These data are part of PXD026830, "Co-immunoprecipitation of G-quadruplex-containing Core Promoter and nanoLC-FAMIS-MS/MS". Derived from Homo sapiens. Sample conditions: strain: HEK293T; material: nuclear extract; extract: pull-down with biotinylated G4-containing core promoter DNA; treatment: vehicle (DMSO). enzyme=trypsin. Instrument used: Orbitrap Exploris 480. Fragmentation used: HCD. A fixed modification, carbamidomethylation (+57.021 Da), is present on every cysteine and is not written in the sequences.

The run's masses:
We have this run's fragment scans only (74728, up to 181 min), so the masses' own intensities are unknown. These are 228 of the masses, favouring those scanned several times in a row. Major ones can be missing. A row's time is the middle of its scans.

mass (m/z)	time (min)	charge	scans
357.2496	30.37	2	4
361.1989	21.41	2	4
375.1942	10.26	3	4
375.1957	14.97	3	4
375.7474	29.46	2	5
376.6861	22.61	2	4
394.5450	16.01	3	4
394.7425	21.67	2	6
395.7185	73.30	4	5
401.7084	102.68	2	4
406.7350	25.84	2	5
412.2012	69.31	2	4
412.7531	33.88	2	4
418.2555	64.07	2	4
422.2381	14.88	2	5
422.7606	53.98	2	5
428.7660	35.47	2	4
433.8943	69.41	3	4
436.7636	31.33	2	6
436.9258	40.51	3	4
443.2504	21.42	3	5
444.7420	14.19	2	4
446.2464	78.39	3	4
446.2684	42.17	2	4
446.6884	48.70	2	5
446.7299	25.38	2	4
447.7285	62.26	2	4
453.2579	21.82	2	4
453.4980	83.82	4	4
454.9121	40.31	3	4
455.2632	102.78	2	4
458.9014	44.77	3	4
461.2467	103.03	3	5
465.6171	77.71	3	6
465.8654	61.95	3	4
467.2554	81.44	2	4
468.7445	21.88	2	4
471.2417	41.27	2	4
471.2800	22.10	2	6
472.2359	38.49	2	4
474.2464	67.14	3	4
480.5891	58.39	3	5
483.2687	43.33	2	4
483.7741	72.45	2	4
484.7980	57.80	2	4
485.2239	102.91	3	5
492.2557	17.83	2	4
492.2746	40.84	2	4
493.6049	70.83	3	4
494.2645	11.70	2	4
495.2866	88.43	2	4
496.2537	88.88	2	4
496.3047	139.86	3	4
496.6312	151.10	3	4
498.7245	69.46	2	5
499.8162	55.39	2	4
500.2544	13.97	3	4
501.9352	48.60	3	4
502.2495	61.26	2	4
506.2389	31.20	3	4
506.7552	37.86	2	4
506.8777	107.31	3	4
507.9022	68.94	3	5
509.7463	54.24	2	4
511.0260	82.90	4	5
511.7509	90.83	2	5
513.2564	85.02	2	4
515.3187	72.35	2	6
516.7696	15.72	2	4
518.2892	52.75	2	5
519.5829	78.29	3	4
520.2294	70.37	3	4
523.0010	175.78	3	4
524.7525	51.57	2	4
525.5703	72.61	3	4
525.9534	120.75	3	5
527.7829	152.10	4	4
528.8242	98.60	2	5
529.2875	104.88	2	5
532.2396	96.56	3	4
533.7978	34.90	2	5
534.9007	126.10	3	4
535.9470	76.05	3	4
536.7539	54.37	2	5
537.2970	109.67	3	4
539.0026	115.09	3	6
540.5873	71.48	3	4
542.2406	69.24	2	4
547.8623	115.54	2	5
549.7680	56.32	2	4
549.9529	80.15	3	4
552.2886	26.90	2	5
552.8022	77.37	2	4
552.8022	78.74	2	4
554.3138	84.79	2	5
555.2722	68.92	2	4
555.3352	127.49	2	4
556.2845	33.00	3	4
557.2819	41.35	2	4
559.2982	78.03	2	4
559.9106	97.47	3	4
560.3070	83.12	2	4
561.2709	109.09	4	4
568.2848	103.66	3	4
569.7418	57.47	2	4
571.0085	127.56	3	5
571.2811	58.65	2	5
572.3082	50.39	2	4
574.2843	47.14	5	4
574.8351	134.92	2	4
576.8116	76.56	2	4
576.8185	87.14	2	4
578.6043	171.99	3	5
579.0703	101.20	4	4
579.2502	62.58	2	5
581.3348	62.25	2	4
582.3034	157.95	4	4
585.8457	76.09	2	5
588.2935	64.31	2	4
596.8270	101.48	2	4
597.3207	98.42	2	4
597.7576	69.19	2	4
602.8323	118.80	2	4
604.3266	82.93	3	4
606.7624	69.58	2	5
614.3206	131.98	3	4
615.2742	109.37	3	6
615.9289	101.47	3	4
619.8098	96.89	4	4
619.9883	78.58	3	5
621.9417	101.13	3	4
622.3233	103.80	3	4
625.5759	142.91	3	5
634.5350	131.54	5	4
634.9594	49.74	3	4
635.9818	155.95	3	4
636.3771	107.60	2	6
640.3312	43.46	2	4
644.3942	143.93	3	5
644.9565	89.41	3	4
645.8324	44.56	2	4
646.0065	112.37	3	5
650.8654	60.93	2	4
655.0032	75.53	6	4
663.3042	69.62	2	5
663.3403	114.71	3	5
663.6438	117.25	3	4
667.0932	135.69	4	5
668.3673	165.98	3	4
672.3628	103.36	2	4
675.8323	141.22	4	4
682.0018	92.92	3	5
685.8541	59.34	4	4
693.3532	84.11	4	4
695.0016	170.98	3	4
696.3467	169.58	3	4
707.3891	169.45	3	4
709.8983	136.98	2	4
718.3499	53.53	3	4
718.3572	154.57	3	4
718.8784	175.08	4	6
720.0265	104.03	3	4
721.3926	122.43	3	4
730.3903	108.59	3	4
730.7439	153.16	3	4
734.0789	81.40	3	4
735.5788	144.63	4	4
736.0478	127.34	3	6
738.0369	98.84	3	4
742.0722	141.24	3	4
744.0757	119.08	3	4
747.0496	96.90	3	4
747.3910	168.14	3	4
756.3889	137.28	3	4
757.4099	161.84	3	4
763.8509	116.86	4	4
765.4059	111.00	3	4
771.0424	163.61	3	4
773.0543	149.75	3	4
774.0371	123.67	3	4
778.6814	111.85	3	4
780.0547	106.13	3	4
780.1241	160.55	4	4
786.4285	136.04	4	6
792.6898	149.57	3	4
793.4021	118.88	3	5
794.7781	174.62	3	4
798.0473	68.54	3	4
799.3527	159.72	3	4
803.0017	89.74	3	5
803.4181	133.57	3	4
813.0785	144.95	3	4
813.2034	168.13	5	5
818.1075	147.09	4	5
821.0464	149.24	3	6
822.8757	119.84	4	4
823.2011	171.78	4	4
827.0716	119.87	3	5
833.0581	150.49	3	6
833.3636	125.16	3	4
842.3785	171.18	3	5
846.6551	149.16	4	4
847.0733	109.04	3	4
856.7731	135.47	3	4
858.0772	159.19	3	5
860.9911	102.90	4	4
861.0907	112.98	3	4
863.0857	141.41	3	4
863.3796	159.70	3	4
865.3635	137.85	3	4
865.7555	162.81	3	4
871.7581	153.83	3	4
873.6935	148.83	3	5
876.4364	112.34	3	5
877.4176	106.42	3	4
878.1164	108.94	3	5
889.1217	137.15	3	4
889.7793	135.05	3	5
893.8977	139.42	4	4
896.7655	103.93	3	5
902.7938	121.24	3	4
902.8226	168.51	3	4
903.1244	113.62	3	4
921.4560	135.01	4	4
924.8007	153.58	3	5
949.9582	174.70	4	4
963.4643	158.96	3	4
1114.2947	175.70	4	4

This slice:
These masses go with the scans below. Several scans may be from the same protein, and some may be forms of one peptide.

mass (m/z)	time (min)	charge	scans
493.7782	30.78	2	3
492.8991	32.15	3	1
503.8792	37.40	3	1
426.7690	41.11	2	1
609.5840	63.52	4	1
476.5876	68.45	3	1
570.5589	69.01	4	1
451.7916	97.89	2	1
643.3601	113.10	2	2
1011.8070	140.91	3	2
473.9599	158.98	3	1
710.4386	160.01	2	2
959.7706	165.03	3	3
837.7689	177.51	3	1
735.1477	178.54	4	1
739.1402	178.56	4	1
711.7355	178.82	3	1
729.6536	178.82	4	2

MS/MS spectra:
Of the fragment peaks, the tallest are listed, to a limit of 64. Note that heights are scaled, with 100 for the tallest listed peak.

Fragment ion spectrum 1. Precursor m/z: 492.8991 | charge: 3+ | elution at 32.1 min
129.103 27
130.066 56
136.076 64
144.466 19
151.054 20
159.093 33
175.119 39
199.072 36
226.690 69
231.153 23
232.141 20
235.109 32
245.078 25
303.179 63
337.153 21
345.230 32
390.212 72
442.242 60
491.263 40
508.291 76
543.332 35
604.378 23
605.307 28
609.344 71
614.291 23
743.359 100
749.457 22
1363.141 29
Peptide: GRLDWDENTSAGR
Estimated confidence: 0.99
Runners-up: -
From: Dual specificity protein kinase CLK2 (CLK2, P49760)
Peak assignments: W immonium (159.093) | y1 (175.119) | y2 (232.141) | y3 (303.179) | y4 (390.212) | b4 (442.242) | y5 (491.263) | y6 (605.307) | b6 (743.359)

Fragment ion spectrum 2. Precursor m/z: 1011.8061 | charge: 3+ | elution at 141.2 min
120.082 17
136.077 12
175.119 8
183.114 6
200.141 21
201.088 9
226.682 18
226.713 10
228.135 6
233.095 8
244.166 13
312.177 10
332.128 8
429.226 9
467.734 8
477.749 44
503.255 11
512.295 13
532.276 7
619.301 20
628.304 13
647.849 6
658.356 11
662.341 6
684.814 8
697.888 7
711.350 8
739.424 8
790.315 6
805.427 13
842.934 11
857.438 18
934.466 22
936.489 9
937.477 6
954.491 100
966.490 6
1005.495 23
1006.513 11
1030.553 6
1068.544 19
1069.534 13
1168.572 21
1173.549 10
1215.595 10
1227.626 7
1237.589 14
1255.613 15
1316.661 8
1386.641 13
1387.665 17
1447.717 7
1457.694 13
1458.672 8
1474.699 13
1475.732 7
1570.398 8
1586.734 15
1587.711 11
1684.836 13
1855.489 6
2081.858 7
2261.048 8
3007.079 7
Peptide: RSATELFEAYSMAEMTFNPPVESSNPK
Estimated confidence: 0.99
Runners-up: -
From: Nucleolar complex protein 3 homolog (NOC3L, Q8WTT2)
Peak assignments: F immonium (120.082) | Y immonium (136.077) | int(EA) (201.088) | int(MT) (233.095) | y2 (244.166) | int(MAE) (332.128) | y8++ (429.226) | b8++ (467.734) | y9++ (477.749) | b9++ (503.255) | y5 (532.276) | b11-H2O++ (619.301) | b11++ (628.304) | b6 (658.356) | b12-H2O++ (684.814) | b7 (805.427) | y8 (857.438) | b8 (934.466) | y9-H2O (936.489) | y9-NH3 (937.477) | y9 (954.491) | b9 (1005.495) | y10 (1068.544) | b10 (1168.572) | y11 (1215.595) | b11-H2O (1237.589) | b11 (1255.613) | y12 (1316.661) | b12 (1386.641) | y13 (1447.717) | b13 (1457.694) | b14 (1586.734)

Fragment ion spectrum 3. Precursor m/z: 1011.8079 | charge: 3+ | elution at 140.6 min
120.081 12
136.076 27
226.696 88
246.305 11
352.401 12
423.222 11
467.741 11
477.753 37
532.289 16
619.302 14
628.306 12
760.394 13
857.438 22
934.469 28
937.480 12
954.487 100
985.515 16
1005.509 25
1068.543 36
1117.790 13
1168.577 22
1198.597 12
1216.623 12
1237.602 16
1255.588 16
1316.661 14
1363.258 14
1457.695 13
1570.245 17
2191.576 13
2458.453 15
Same precursor as scan 2. Recurring here: scan 2's b11, b11++, b13, y8, y9, y9++, y10 and y12.
Peptide: RSATELFEAYSMAEMTFNPPVESSNPK
Estimated confidence: 0.90
Runners-up: -
From: Nucleolar complex protein 3 homolog (NOC3L, Q8WTT2)
Peak assignments: F immonium (120.081) | Y immonium (136.076) | b8++ (467.741) | y9++ (477.753) | b11-H2O++ (619.302) | b11++ (628.306) | y7 (760.394) | y8 (857.438) | b8 (934.469) | y9-NH3 (937.480) | y9 (954.487) | b9 (1005.509) | y10 (1068.543) | b10 (1168.577) | y11-NH3 (1198.597) | b11-H2O (1237.602) | b11 (1255.588) | y12 (1316.661) | b13 (1457.695)

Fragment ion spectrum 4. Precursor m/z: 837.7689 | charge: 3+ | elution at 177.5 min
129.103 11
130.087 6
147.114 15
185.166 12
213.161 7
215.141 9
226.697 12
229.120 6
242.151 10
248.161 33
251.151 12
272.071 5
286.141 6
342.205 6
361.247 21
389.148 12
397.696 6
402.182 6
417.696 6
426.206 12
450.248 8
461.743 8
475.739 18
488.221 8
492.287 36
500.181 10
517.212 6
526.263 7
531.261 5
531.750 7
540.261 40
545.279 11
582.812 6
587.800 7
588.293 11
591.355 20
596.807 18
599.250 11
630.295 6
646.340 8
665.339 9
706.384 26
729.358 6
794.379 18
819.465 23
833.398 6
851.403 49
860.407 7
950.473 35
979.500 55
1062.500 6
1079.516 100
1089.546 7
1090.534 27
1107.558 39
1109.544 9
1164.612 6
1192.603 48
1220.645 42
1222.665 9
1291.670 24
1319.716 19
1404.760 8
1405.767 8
Peptide: LHAGATNEGVEIVLQCLDVMLTK
Estimated confidence: 0.99
Runners-up: -
From: Nucleolar complex protein 3 homolog (NOC3L, Q8WTT2)
Peak assignments: y1-H2O (129.103) | y1-NH3 (130.087) | y1 (147.114) | int(IV-CO) (185.166) | int(IV) (213.161) | int(LT) (215.141) | int(VE) (229.120) | int(LQ) (242.151) | y2 (248.161) | b2 (251.151) | int(EGV) (286.141) | int(VEI) (342.205) | y3 (361.247) | int(CLD) (389.148) | b8++ (397.696) | int(LQC) (402.182) | b9-NH3++ (417.696) | b9++ (426.206) | b5 (450.248) | b10++ (475.739) | int(CLDV) (488.221) | y4 (492.287) | int(QCLD) (517.212) | b11-H2O++ (531.261) | b11-NH3++ (531.750) | b11++ (540.261) | y9-H2O++ (545.279) | b12-H2O++ (587.800) | b12-NH3++ (588.293) | y5 (591.355) | b12++ (596.807) | b13++ (646.340) | b7 (665.339) | y6 (706.384) | b8 (794.379) | y7 (819.465) | b9-H2O (833.398) | b9 (851.403) | b10 (950.473) | y8 (979.500) | b11 (1079.516) | y9-H2O (1089.546) | y9-NH3 (1090.534) | y9 (1107.558) | a12 (1164.612) | b12 (1192.603) | y10 (1220.645) | b13 (1291.670) | y11 (1319.716) | b14 (1404.760) | b14 13C (1405.767)

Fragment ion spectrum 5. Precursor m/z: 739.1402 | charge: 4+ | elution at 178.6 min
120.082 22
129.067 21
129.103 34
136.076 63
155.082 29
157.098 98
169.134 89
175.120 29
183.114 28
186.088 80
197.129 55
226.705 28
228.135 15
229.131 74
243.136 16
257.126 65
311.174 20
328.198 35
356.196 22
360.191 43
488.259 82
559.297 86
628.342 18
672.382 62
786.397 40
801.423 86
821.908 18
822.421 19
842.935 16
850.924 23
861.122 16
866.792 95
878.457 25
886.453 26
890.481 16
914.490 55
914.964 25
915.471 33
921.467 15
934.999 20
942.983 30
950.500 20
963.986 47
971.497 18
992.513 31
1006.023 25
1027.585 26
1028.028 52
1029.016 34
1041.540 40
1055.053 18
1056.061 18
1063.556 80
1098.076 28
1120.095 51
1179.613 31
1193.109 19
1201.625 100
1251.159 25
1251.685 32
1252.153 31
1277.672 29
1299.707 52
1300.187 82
Peptide: VGAGAPVYLAAVLEYLTAEILELAGNAAR and a potassium ion in place of a proton (+37.956 Da), position not fixed by the fragments
Estimated confidence: 0.90
Runners-up: -
From: Histone H2A type 1-D (H2AC7, P20671) (or a close relative)
Peak assignments: int(GA) (129.067) | a2 (129.103) | Y immonium (136.076) | b2 (157.098) | int(PV-CO) (169.134) | y1 (175.120) | int(NA) (186.088) | int(PV) (197.129) | b3 (228.135) | y2-NH3 (229.131) | int(EI) (243.136) | int(NAA) (257.126) | a5 (328.198) | b5 (356.196) | int(PVY) (360.191) | y5 (488.259) | y6 (559.297) | y7 (672.382) | y8 (801.423) | y17++ (942.983) | y18++ (992.513) | y10 (1027.585) | y19++ (1028.028) | y20++ (1063.556) | y21++ (1120.095) | y22-NH3++ (1193.109) | y22++ (1201.625) | y23++ (1251.159)

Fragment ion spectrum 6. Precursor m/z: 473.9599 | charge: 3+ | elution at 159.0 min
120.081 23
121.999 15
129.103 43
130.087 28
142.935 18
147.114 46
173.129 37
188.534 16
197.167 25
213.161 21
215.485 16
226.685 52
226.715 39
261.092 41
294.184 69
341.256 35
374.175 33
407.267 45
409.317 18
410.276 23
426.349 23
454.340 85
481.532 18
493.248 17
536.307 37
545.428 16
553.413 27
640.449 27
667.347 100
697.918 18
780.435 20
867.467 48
Peptide: KLVIVSLMELFK
Estimated confidence: 0.99
Runners-up: -
From: Nucleolar complex protein 3 homolog (NOC3L, Q8WTT2)
Peak assignments: F immonium (120.081) | y1-H2O (129.103) | y1-NH3 (130.087) | y1 (147.114) | int(LV) (213.161) | int(ME) (261.092) | y2 (294.184) | b3 (341.256) | int(LME) (374.175) | y3 (407.267) | a4 (426.349) | b4 (454.340) | y4 (536.307) | b5 (553.413) | b6 (640.449) | y5 (667.347) | y6 (780.435) | y7 (867.467)

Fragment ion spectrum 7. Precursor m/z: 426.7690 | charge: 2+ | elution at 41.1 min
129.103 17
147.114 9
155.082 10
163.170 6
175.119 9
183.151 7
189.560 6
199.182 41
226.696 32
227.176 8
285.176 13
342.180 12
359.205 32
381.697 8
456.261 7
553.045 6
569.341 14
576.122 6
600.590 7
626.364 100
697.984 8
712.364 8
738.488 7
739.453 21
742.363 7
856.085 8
Peptide: ILGPIPSR
Estimated confidence: 0.98
Runners-up: -
From: Dual specificity protein kinase CLK2 (CLK2, P49760)
Peak assignments: int(GP) (155.082) | y1 (175.119) | a2 (199.182) | b2 (227.176) | y5++ (285.176) | y3-NH3 (342.180) | y3 (359.205) | y5 (569.341) | y6 (626.364) | y7 (739.453)

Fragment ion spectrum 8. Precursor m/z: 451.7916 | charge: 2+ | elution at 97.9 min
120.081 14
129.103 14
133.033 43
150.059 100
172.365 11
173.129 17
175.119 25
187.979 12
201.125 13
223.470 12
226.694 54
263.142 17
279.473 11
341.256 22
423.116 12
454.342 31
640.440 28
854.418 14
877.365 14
Against scan 6, this peptide measures about 517.29 Da lighter. The peaks in common include that scan's b3, b4 and b6. Moved by the same mass: that scan's y5 to 150.059 (y1 here), y6 to 263.142 (y2 here).
Peptide: KLVIVSLM
Estimated confidence: 0.99
Runners-up: -
From: Nucleolar complex protein 3 homolog (NOC3L, Q8WTT2)
Peak assignments: y1 (150.059) | int(SL-CO) (173.129) | int(SL) (201.125) | y2 (263.142) | b3 (341.256) | b4 (454.342) | b6 (640.440)

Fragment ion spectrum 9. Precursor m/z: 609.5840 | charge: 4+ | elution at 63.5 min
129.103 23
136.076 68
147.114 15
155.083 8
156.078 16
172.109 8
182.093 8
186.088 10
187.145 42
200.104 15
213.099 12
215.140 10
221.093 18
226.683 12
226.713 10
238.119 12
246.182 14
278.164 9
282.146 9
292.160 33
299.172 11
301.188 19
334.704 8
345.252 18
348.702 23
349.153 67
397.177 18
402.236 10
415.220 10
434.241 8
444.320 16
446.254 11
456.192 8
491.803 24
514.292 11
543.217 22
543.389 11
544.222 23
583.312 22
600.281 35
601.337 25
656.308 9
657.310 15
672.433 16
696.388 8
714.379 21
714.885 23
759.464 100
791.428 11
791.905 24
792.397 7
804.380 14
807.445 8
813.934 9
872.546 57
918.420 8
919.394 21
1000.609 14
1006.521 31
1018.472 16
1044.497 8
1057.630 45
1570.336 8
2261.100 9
Peptide: RFAAHLIAGAPSEGSGALKPELSR
Estimated confidence: 0.85
Runners-up: -
From: Nucleolar complex protein 3 homolog (NOC3L, Q8WTT2)
Peak assignments: b5++ (292.160) | b6++ (348.702) | y12+++ (415.220) | b4 (446.254) | b5 (583.312) | y5 (601.337) | b6 (696.388) | y14++ (714.379) | y14++ 13C (714.885) | y17++ (813.934)

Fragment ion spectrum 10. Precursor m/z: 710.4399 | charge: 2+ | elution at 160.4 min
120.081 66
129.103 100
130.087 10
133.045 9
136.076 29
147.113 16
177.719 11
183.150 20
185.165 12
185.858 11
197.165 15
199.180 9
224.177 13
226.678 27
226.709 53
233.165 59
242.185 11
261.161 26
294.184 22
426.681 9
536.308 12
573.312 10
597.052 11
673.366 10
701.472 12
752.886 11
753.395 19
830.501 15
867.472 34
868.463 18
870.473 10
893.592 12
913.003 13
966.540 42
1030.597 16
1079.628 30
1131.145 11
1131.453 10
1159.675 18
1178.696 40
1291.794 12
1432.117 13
The same neutral mass as scan 6, at another charge. The peaks in common include that scan's y1, y2, y4 and y7.
Peptide: KLVIVSLMELFK
Estimated confidence: 0.90
Runners-up: -
From: Nucleolar complex protein 3 homolog (NOC3L, Q8WTT2)
Peak assignments: F immonium (120.081) | y1-H2O (129.103) | y1-NH3 (130.087) | y1 (147.113) | b2-H2O (224.177) | b2 (242.185) | y2 (294.184) | y4 (536.308) | y7 (867.472) | y8 (966.540) | y9 (1079.628) | y10 (1178.696) | y11 (1291.794)

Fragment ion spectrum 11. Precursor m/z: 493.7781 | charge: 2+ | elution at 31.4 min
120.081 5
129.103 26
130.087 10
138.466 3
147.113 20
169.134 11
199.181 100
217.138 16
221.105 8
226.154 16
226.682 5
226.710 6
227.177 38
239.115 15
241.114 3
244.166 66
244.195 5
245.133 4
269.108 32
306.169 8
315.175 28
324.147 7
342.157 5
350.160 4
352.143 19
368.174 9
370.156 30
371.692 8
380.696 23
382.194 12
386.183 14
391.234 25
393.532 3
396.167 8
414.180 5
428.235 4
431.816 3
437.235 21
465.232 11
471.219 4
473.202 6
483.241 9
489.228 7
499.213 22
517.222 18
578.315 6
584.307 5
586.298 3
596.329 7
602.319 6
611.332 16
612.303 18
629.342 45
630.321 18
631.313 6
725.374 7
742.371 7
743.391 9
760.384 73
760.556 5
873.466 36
Peptide: ILMHTFPK
Estimated confidence: 0.99
Runners-up: -
From: Nucleolar complex protein 3 homolog (NOC3L, Q8WTT2)
Peak assignments: F immonium (120.081) | y1-H2O (129.103) | y1-NH3 (130.087) | y1 (147.113) | a2 (199.181) | int(LM-CO) (217.138) | int(HT-H2O) (221.105) | y2-H2O (226.154) | b2 (227.177) | int(HT) (239.115) | int(MH-CO) (241.114) | y2 (244.166) | int(LM) (245.133) | int(MH) (269.108) | y5-H2O++ (306.169) | y5++ (315.175) | int(MHT-H2O) (352.143) | int(HTF-H2O) (368.174) | int(MHT) (370.156) | y6-H2O++ (371.692) | y6++ (380.696) | int(LMH) (382.194) | int(HTF) (386.183) | y3 (391.234) | y7-H2O++ (428.235) | y7++ (437.235) | int(LMHT) (483.241) | int(MHTF) (517.222) | b5-H2O (578.315) | b5 (596.329) | y5-H2O (611.332) | y5 (629.342) | b6-H2O (725.374) | y6-H2O (742.371) | b6 (743.391) | y6 (760.384) | y7 (873.466)

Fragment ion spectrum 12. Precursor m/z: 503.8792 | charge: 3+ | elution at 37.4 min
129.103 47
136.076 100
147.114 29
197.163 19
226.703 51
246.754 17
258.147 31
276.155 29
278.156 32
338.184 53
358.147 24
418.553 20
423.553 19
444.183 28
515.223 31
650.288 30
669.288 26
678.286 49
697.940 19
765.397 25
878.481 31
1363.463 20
Peptide: DRGDAYYDTDYR
Estimated confidence: 0.90
Runners-up: -
From: Dual specificity protein kinase CLK2 (CLK2, P49760)
Peak assignments: Y immonium (136.076) | y2 (338.184) | b4 (444.183) | b5 (515.223) | a6 (650.288) | y5 (669.288) | b6 (678.286)

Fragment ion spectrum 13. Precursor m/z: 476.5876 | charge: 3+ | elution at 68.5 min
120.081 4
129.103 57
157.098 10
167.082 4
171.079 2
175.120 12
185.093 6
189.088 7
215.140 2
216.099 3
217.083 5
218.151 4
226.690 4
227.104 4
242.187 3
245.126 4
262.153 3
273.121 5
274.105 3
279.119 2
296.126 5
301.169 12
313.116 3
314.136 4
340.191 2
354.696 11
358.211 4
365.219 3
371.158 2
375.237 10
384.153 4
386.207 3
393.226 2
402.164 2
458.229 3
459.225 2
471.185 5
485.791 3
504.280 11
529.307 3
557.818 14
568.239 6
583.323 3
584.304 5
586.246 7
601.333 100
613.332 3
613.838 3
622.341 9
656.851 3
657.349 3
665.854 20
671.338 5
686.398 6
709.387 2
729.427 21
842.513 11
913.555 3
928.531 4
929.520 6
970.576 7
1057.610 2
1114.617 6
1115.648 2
Peptide: PSEGSGALKPELSR
Estimated confidence: 0.99
Runners-up: -
From: Nucleolar complex protein 3 homolog (NOC3L, Q8WTT2)
Peak assignments: a2 (157.098) | b2-H2O (167.082) | y1 (175.120) | b2 (185.093) | int(SE-CO) (189.088) | int(SGA) (216.099) | int(SE) (217.083) | int(PE) (227.104) | int(LK) (242.187) | y2-NH3 (245.126) | y2 (262.153) | int(GSGA) (273.121) | int(SEG) (274.105) | b3-H2O (296.126) | y5++ (301.169) | b3 (314.136) | int(PEL) (340.191) | y3-NH3 (358.211) | y6++ (365.219) | b4 (371.158) | y3 (375.237) | y9++ (485.791) | y4 (504.280) | y10++ (529.307) | y11++ (557.818) | b7-H2O (568.239) | y5-H2O (583.323) | y5-NH3 (584.304) | b7 (586.246) | y5 (601.333) | y12-H2O++ (613.332) | y12-H2O++ 13C (613.838) | y12++ (622.341) | y13-H2O++ (656.851) | y13-NH3++ (657.349) | y13++ (665.854) | y6 (729.427) | y7 (842.513) | y8 (913.555) | y9 (970.576) | y10 (1057.610) | y11 (1114.617)

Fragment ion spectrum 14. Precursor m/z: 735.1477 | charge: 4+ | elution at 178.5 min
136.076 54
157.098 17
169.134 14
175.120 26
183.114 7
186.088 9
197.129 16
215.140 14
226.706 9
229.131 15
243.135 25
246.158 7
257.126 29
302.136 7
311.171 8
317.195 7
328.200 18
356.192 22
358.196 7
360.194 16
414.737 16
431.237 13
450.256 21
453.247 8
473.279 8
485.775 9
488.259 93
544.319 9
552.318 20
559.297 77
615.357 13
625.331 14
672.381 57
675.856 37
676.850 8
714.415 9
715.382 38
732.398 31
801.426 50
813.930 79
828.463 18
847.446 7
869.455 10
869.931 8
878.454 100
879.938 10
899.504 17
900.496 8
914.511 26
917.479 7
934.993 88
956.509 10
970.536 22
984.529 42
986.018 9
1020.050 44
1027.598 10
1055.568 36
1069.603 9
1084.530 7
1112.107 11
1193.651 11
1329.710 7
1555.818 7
Peptide: unassigned

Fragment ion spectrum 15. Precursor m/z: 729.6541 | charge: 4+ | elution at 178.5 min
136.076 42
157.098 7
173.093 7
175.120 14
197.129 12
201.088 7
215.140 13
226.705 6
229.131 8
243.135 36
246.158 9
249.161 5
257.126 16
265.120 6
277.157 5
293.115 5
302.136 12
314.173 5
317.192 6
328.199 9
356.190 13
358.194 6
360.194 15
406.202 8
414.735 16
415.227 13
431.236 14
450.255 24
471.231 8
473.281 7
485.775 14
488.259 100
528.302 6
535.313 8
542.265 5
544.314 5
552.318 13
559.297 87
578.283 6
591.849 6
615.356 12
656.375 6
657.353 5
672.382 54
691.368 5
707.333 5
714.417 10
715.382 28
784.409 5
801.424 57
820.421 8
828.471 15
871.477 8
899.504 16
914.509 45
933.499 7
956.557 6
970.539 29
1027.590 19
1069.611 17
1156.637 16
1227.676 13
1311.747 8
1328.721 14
Against scan 5, the neutral mass is about 37.94 Da lighter. Shared peaks include that scan's b2, b5, y1, y5, y6, y7, y8 and y10.
Peptide: VGAGAPVYLAAVLEYLTAEILELAGNAAR
Estimated confidence: 0.99
Runners-up: -
From: Histone H2A type 1-D (H2AC7, P20671) (or a close relative)
Peak assignments: Y immonium (136.076) | b2 (157.098) | int(TA) (173.093) | y1 (175.120) | int(PV) (197.129) | int(AE) (201.088) | int(LT) (215.140) | y2-NH3 (229.131) | int(LE) (243.135) | y2 (246.158) | int(YL-CO) (249.161) | int(NAA) (257.126) | int(EY-CO) (265.120) | int(YL) (277.157) | int(EY) (293.115) | int(TAE) (302.136) | int(AEI) (314.173) | y3 (317.192) | a5 (328.199) | b5 (356.190) | int(PVY) (360.194) | int(LEY) (406.202) | y4 (431.236) | y5-NH3 (471.231) | int(PVYL) (473.281) | y5 (488.259) | y6-NH3 (542.265) | int(PVYLA) (544.314) | b7 (552.318) | y6 (559.297) | int(PVYLAA) (615.356) | y7 (672.382) | b8 (715.382) | y8 (801.424) | b9 (828.471) | b10 (899.504) | y9 (914.509) | b11 (970.539) | y10 (1027.590) | b12 (1069.611) | y11 (1156.637) | y12 (1227.676) | b14 (1311.747) | y13 (1328.721)

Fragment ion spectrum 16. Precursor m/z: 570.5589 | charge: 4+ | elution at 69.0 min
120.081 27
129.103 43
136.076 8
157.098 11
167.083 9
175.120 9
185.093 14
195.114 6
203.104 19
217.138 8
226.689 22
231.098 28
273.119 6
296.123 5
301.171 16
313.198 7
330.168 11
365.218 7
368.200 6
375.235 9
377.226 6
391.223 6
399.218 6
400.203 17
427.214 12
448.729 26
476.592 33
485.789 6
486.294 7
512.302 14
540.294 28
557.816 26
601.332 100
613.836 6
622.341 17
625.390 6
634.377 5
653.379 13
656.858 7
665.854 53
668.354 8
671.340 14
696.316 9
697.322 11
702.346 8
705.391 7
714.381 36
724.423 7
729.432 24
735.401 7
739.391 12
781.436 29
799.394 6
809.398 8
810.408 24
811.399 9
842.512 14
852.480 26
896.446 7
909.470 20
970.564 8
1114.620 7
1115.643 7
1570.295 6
Relative to scan 9, the neutral mass is about 156.10 Da lighter. The peaks in common include that scan's y5 and y14++. Shifted by that mass: that scan's b5 to 427.214 (b4 here), b6 to 540.294 (b5 here).
Peptide: FAAHLIAGAPSEGSGALKPELSR
Estimated confidence: 0.99
Runners-up: -
From: Nucleolar complex protein 3 homolog (NOC3L, Q8WTT2)
Peak assignments: F immonium (120.081) | int(PS-CO) (157.098) | int(PS-H2O) (167.083) | y1 (175.120) | int(PS) (185.093) | int(GSGA) (273.119) | y5++ (301.171) | int(ELS) (330.168) | y6++ (365.218) | y3 (375.235) | b8++ (391.223) | a4 (399.218) | b4 (427.214) | y14+++ (476.592) | y9++ (485.789) | y9++ 13C (486.294) | a5 (512.302) | b5 (540.294) | y11++ (557.816) | y5 (601.332) | y12++ (622.341) | b6 (653.379) | y13-H2O++ (656.858) | y13++ (665.854) | y14++ (714.381) | b7 (724.423) | y6 (729.432) | b8 (781.436) | y7 (842.512) | b9 (852.480) | y9 (970.564) | y11 (1114.620)

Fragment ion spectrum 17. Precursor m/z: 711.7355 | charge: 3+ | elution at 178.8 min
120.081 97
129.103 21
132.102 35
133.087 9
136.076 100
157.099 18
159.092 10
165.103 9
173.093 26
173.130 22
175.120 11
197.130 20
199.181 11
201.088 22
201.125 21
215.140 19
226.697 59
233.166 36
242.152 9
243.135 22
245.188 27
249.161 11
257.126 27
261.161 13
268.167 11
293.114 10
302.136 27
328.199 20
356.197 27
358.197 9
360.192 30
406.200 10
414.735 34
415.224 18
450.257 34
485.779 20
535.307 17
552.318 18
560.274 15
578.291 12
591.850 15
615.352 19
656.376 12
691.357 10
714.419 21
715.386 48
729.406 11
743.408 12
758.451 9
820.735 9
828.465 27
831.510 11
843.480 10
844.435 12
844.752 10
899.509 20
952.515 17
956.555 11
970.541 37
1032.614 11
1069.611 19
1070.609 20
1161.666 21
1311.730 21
Compared with scan 15, the neutral mass is about 782.40 Da lighter. Shared peaks include that scan's b5, b7, b8, b9, b10, b11, b12 and b14. Shifted by that mass: that scan's y9 to 132.102 (y1 here), y10 to 245.188 (y2 here).
Peptide: VGAGAPVYLAAVLEYLTAEIL
Estimated confidence: 0.99
Runners-up: -
From: Histone H2A type 1-D (H2AC7, P20671) (or a close relative)
Peak assignments: a2 (129.103) | y1 (132.102) | Y immonium (136.076) | b2 (157.099) | int(AAV) (242.152) | y2 (245.188) | int(GAGA) (257.126) | int(APV) (268.167) | int(TAE) (302.136) | a5 (328.199) | b5 (356.197) | int(PVY) (360.192) | int(LEY) (406.200) | int(LTAE) (415.224) | b7 (552.318) | int(PVYLAA) (615.352) | b8 (715.386) | b9 (828.465) | b10 (899.509) | b11-H2O (952.515) | b11 (970.541) | b12 (1069.611) | b12 13C (1070.609) | b14 (1311.730)

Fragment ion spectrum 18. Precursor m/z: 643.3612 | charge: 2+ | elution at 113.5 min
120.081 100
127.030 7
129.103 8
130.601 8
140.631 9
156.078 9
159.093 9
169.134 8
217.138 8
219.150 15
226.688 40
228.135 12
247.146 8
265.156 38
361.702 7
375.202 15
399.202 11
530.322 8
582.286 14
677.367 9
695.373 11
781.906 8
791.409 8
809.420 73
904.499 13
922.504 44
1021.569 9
Peptide: LHTETLNIVFV
Estimated confidence: 0.99
Runners-up: -
From: Nucleolar complex protein 3 homolog (NOC3L, Q8WTT2)
Peak assignments: F immonium (120.081) | int(LN) (228.135) | y2-H2O (247.146) | y2 (265.156) | b5 (582.286) | b6-H2O (677.367) | b6 (695.373) | b7-H2O (791.409) | b7 (809.420) | b8-H2O (904.499) | b8 (922.504) | b9 (1021.569)

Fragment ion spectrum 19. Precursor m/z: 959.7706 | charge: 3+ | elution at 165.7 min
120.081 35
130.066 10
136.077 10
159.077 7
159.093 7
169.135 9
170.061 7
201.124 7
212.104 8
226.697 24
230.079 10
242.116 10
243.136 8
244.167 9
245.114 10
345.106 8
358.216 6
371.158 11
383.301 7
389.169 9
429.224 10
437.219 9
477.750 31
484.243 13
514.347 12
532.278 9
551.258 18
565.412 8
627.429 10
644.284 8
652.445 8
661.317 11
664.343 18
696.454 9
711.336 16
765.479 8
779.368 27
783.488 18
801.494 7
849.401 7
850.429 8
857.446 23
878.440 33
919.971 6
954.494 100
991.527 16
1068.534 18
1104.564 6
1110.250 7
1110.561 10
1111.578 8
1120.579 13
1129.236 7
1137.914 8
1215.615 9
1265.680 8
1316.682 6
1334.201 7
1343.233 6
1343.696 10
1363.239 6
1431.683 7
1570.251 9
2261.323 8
Relative to scan 2, this peptide measures about 156.11 Da lighter. Shared peaks include that scan's y2, y5, y8, y8++, y9, y9++, y10 and y11. Shifted by that mass: that scan's b9 to 849.401 (b8 here).
Peptide: SATELFEAYSMAEMTFNPPVESSNPK
Estimated confidence: 0.90
Runners-up: -
From: Nucleolar complex protein 3 homolog (NOC3L, Q8WTT2)
Peak assignments: F immonium (120.081) | Y immonium (136.077) | b2 (159.077) | int(NP) (212.104) | b3-H2O (242.116) | int(EL) (243.136) | y2 (244.167) | y3 (358.216) | b4-H2O (371.158) | b4 (389.169) | y8++ (429.224) | y9++ (477.750) | b5-H2O (484.243) | y5 (532.278) | y6-NH3 (644.284) | y6 (661.317) | b8 (849.401) | y8 (857.446) | y9 (954.494) | y10 (1068.534) | y11 (1215.615)

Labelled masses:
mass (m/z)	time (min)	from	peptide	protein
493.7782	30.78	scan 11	ILMHTFPK	NOC3L
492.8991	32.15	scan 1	GRLDWDENTSAGR	CLK2
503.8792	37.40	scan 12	DRGDAYYDTDYR	CLK2
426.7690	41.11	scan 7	ILGPIPSR	CLK2
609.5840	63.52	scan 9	RFAAHLIAGAPSEGSGALKPELSR	NOC3L
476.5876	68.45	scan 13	PSEGSGALKPELSR	NOC3L
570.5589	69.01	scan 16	FAAHLIAGAPSEGSGALKPELSR	NOC3L
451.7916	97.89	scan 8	KLVIVSLM	NOC3L
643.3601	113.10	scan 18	LHTETLNIVFV	NOC3L
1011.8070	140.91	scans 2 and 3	RSATELFEAYSMAEMTFNPPVESSNPK	NOC3L
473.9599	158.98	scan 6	KLVIVSLMELFK	NOC3L
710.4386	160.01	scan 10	KLVIVSLMELFK	NOC3L
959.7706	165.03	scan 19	SATELFEAYSMAEMTFNPPVESSNPK	NOC3L
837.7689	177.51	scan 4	LHAGATNEGVEIVLQCLDVMLTK	NOC3L
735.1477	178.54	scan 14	unassigned	-
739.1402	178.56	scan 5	VGAGAPVYLAAVLEYLTAEILELAGNAAR with a potassium ion in place of a proton (+37.956 Da) (unlocalised)	H2AC7 (or a close relative)
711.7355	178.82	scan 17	VGAGAPVYLAAVLEYLTAEIL	H2AC7 (or a close relative)
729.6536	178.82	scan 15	VGAGAPVYLAAVLEYLTAEILELAGNAAR	H2AC7 (or a close relative)

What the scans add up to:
- Scans 1, 7 and 12: 3 peptides of Dual specificity protein kinase CLK2 (CLK2, P49760). These scans cover residues 85-96, 396-403 and 417-429 of its 499 residues.
- Scans 2, 3, 4, 6, 8, 9, 10, 11, 13, 16, 18 and 19: 10 peptides of Nucleolar complex protein 3 homolog (NOC3L, Q8WTT2). These scans cover residues 256-267, 490-500, 591-613, 651-658 and 706-756 of its 800 residues.
- Scans 5, 15 and 17: 2 peptides of Histone H2A type 1-D (H2AC7, P20671). These scans cover residues 44-72 of its 130 residues. Each could also come from a close relative.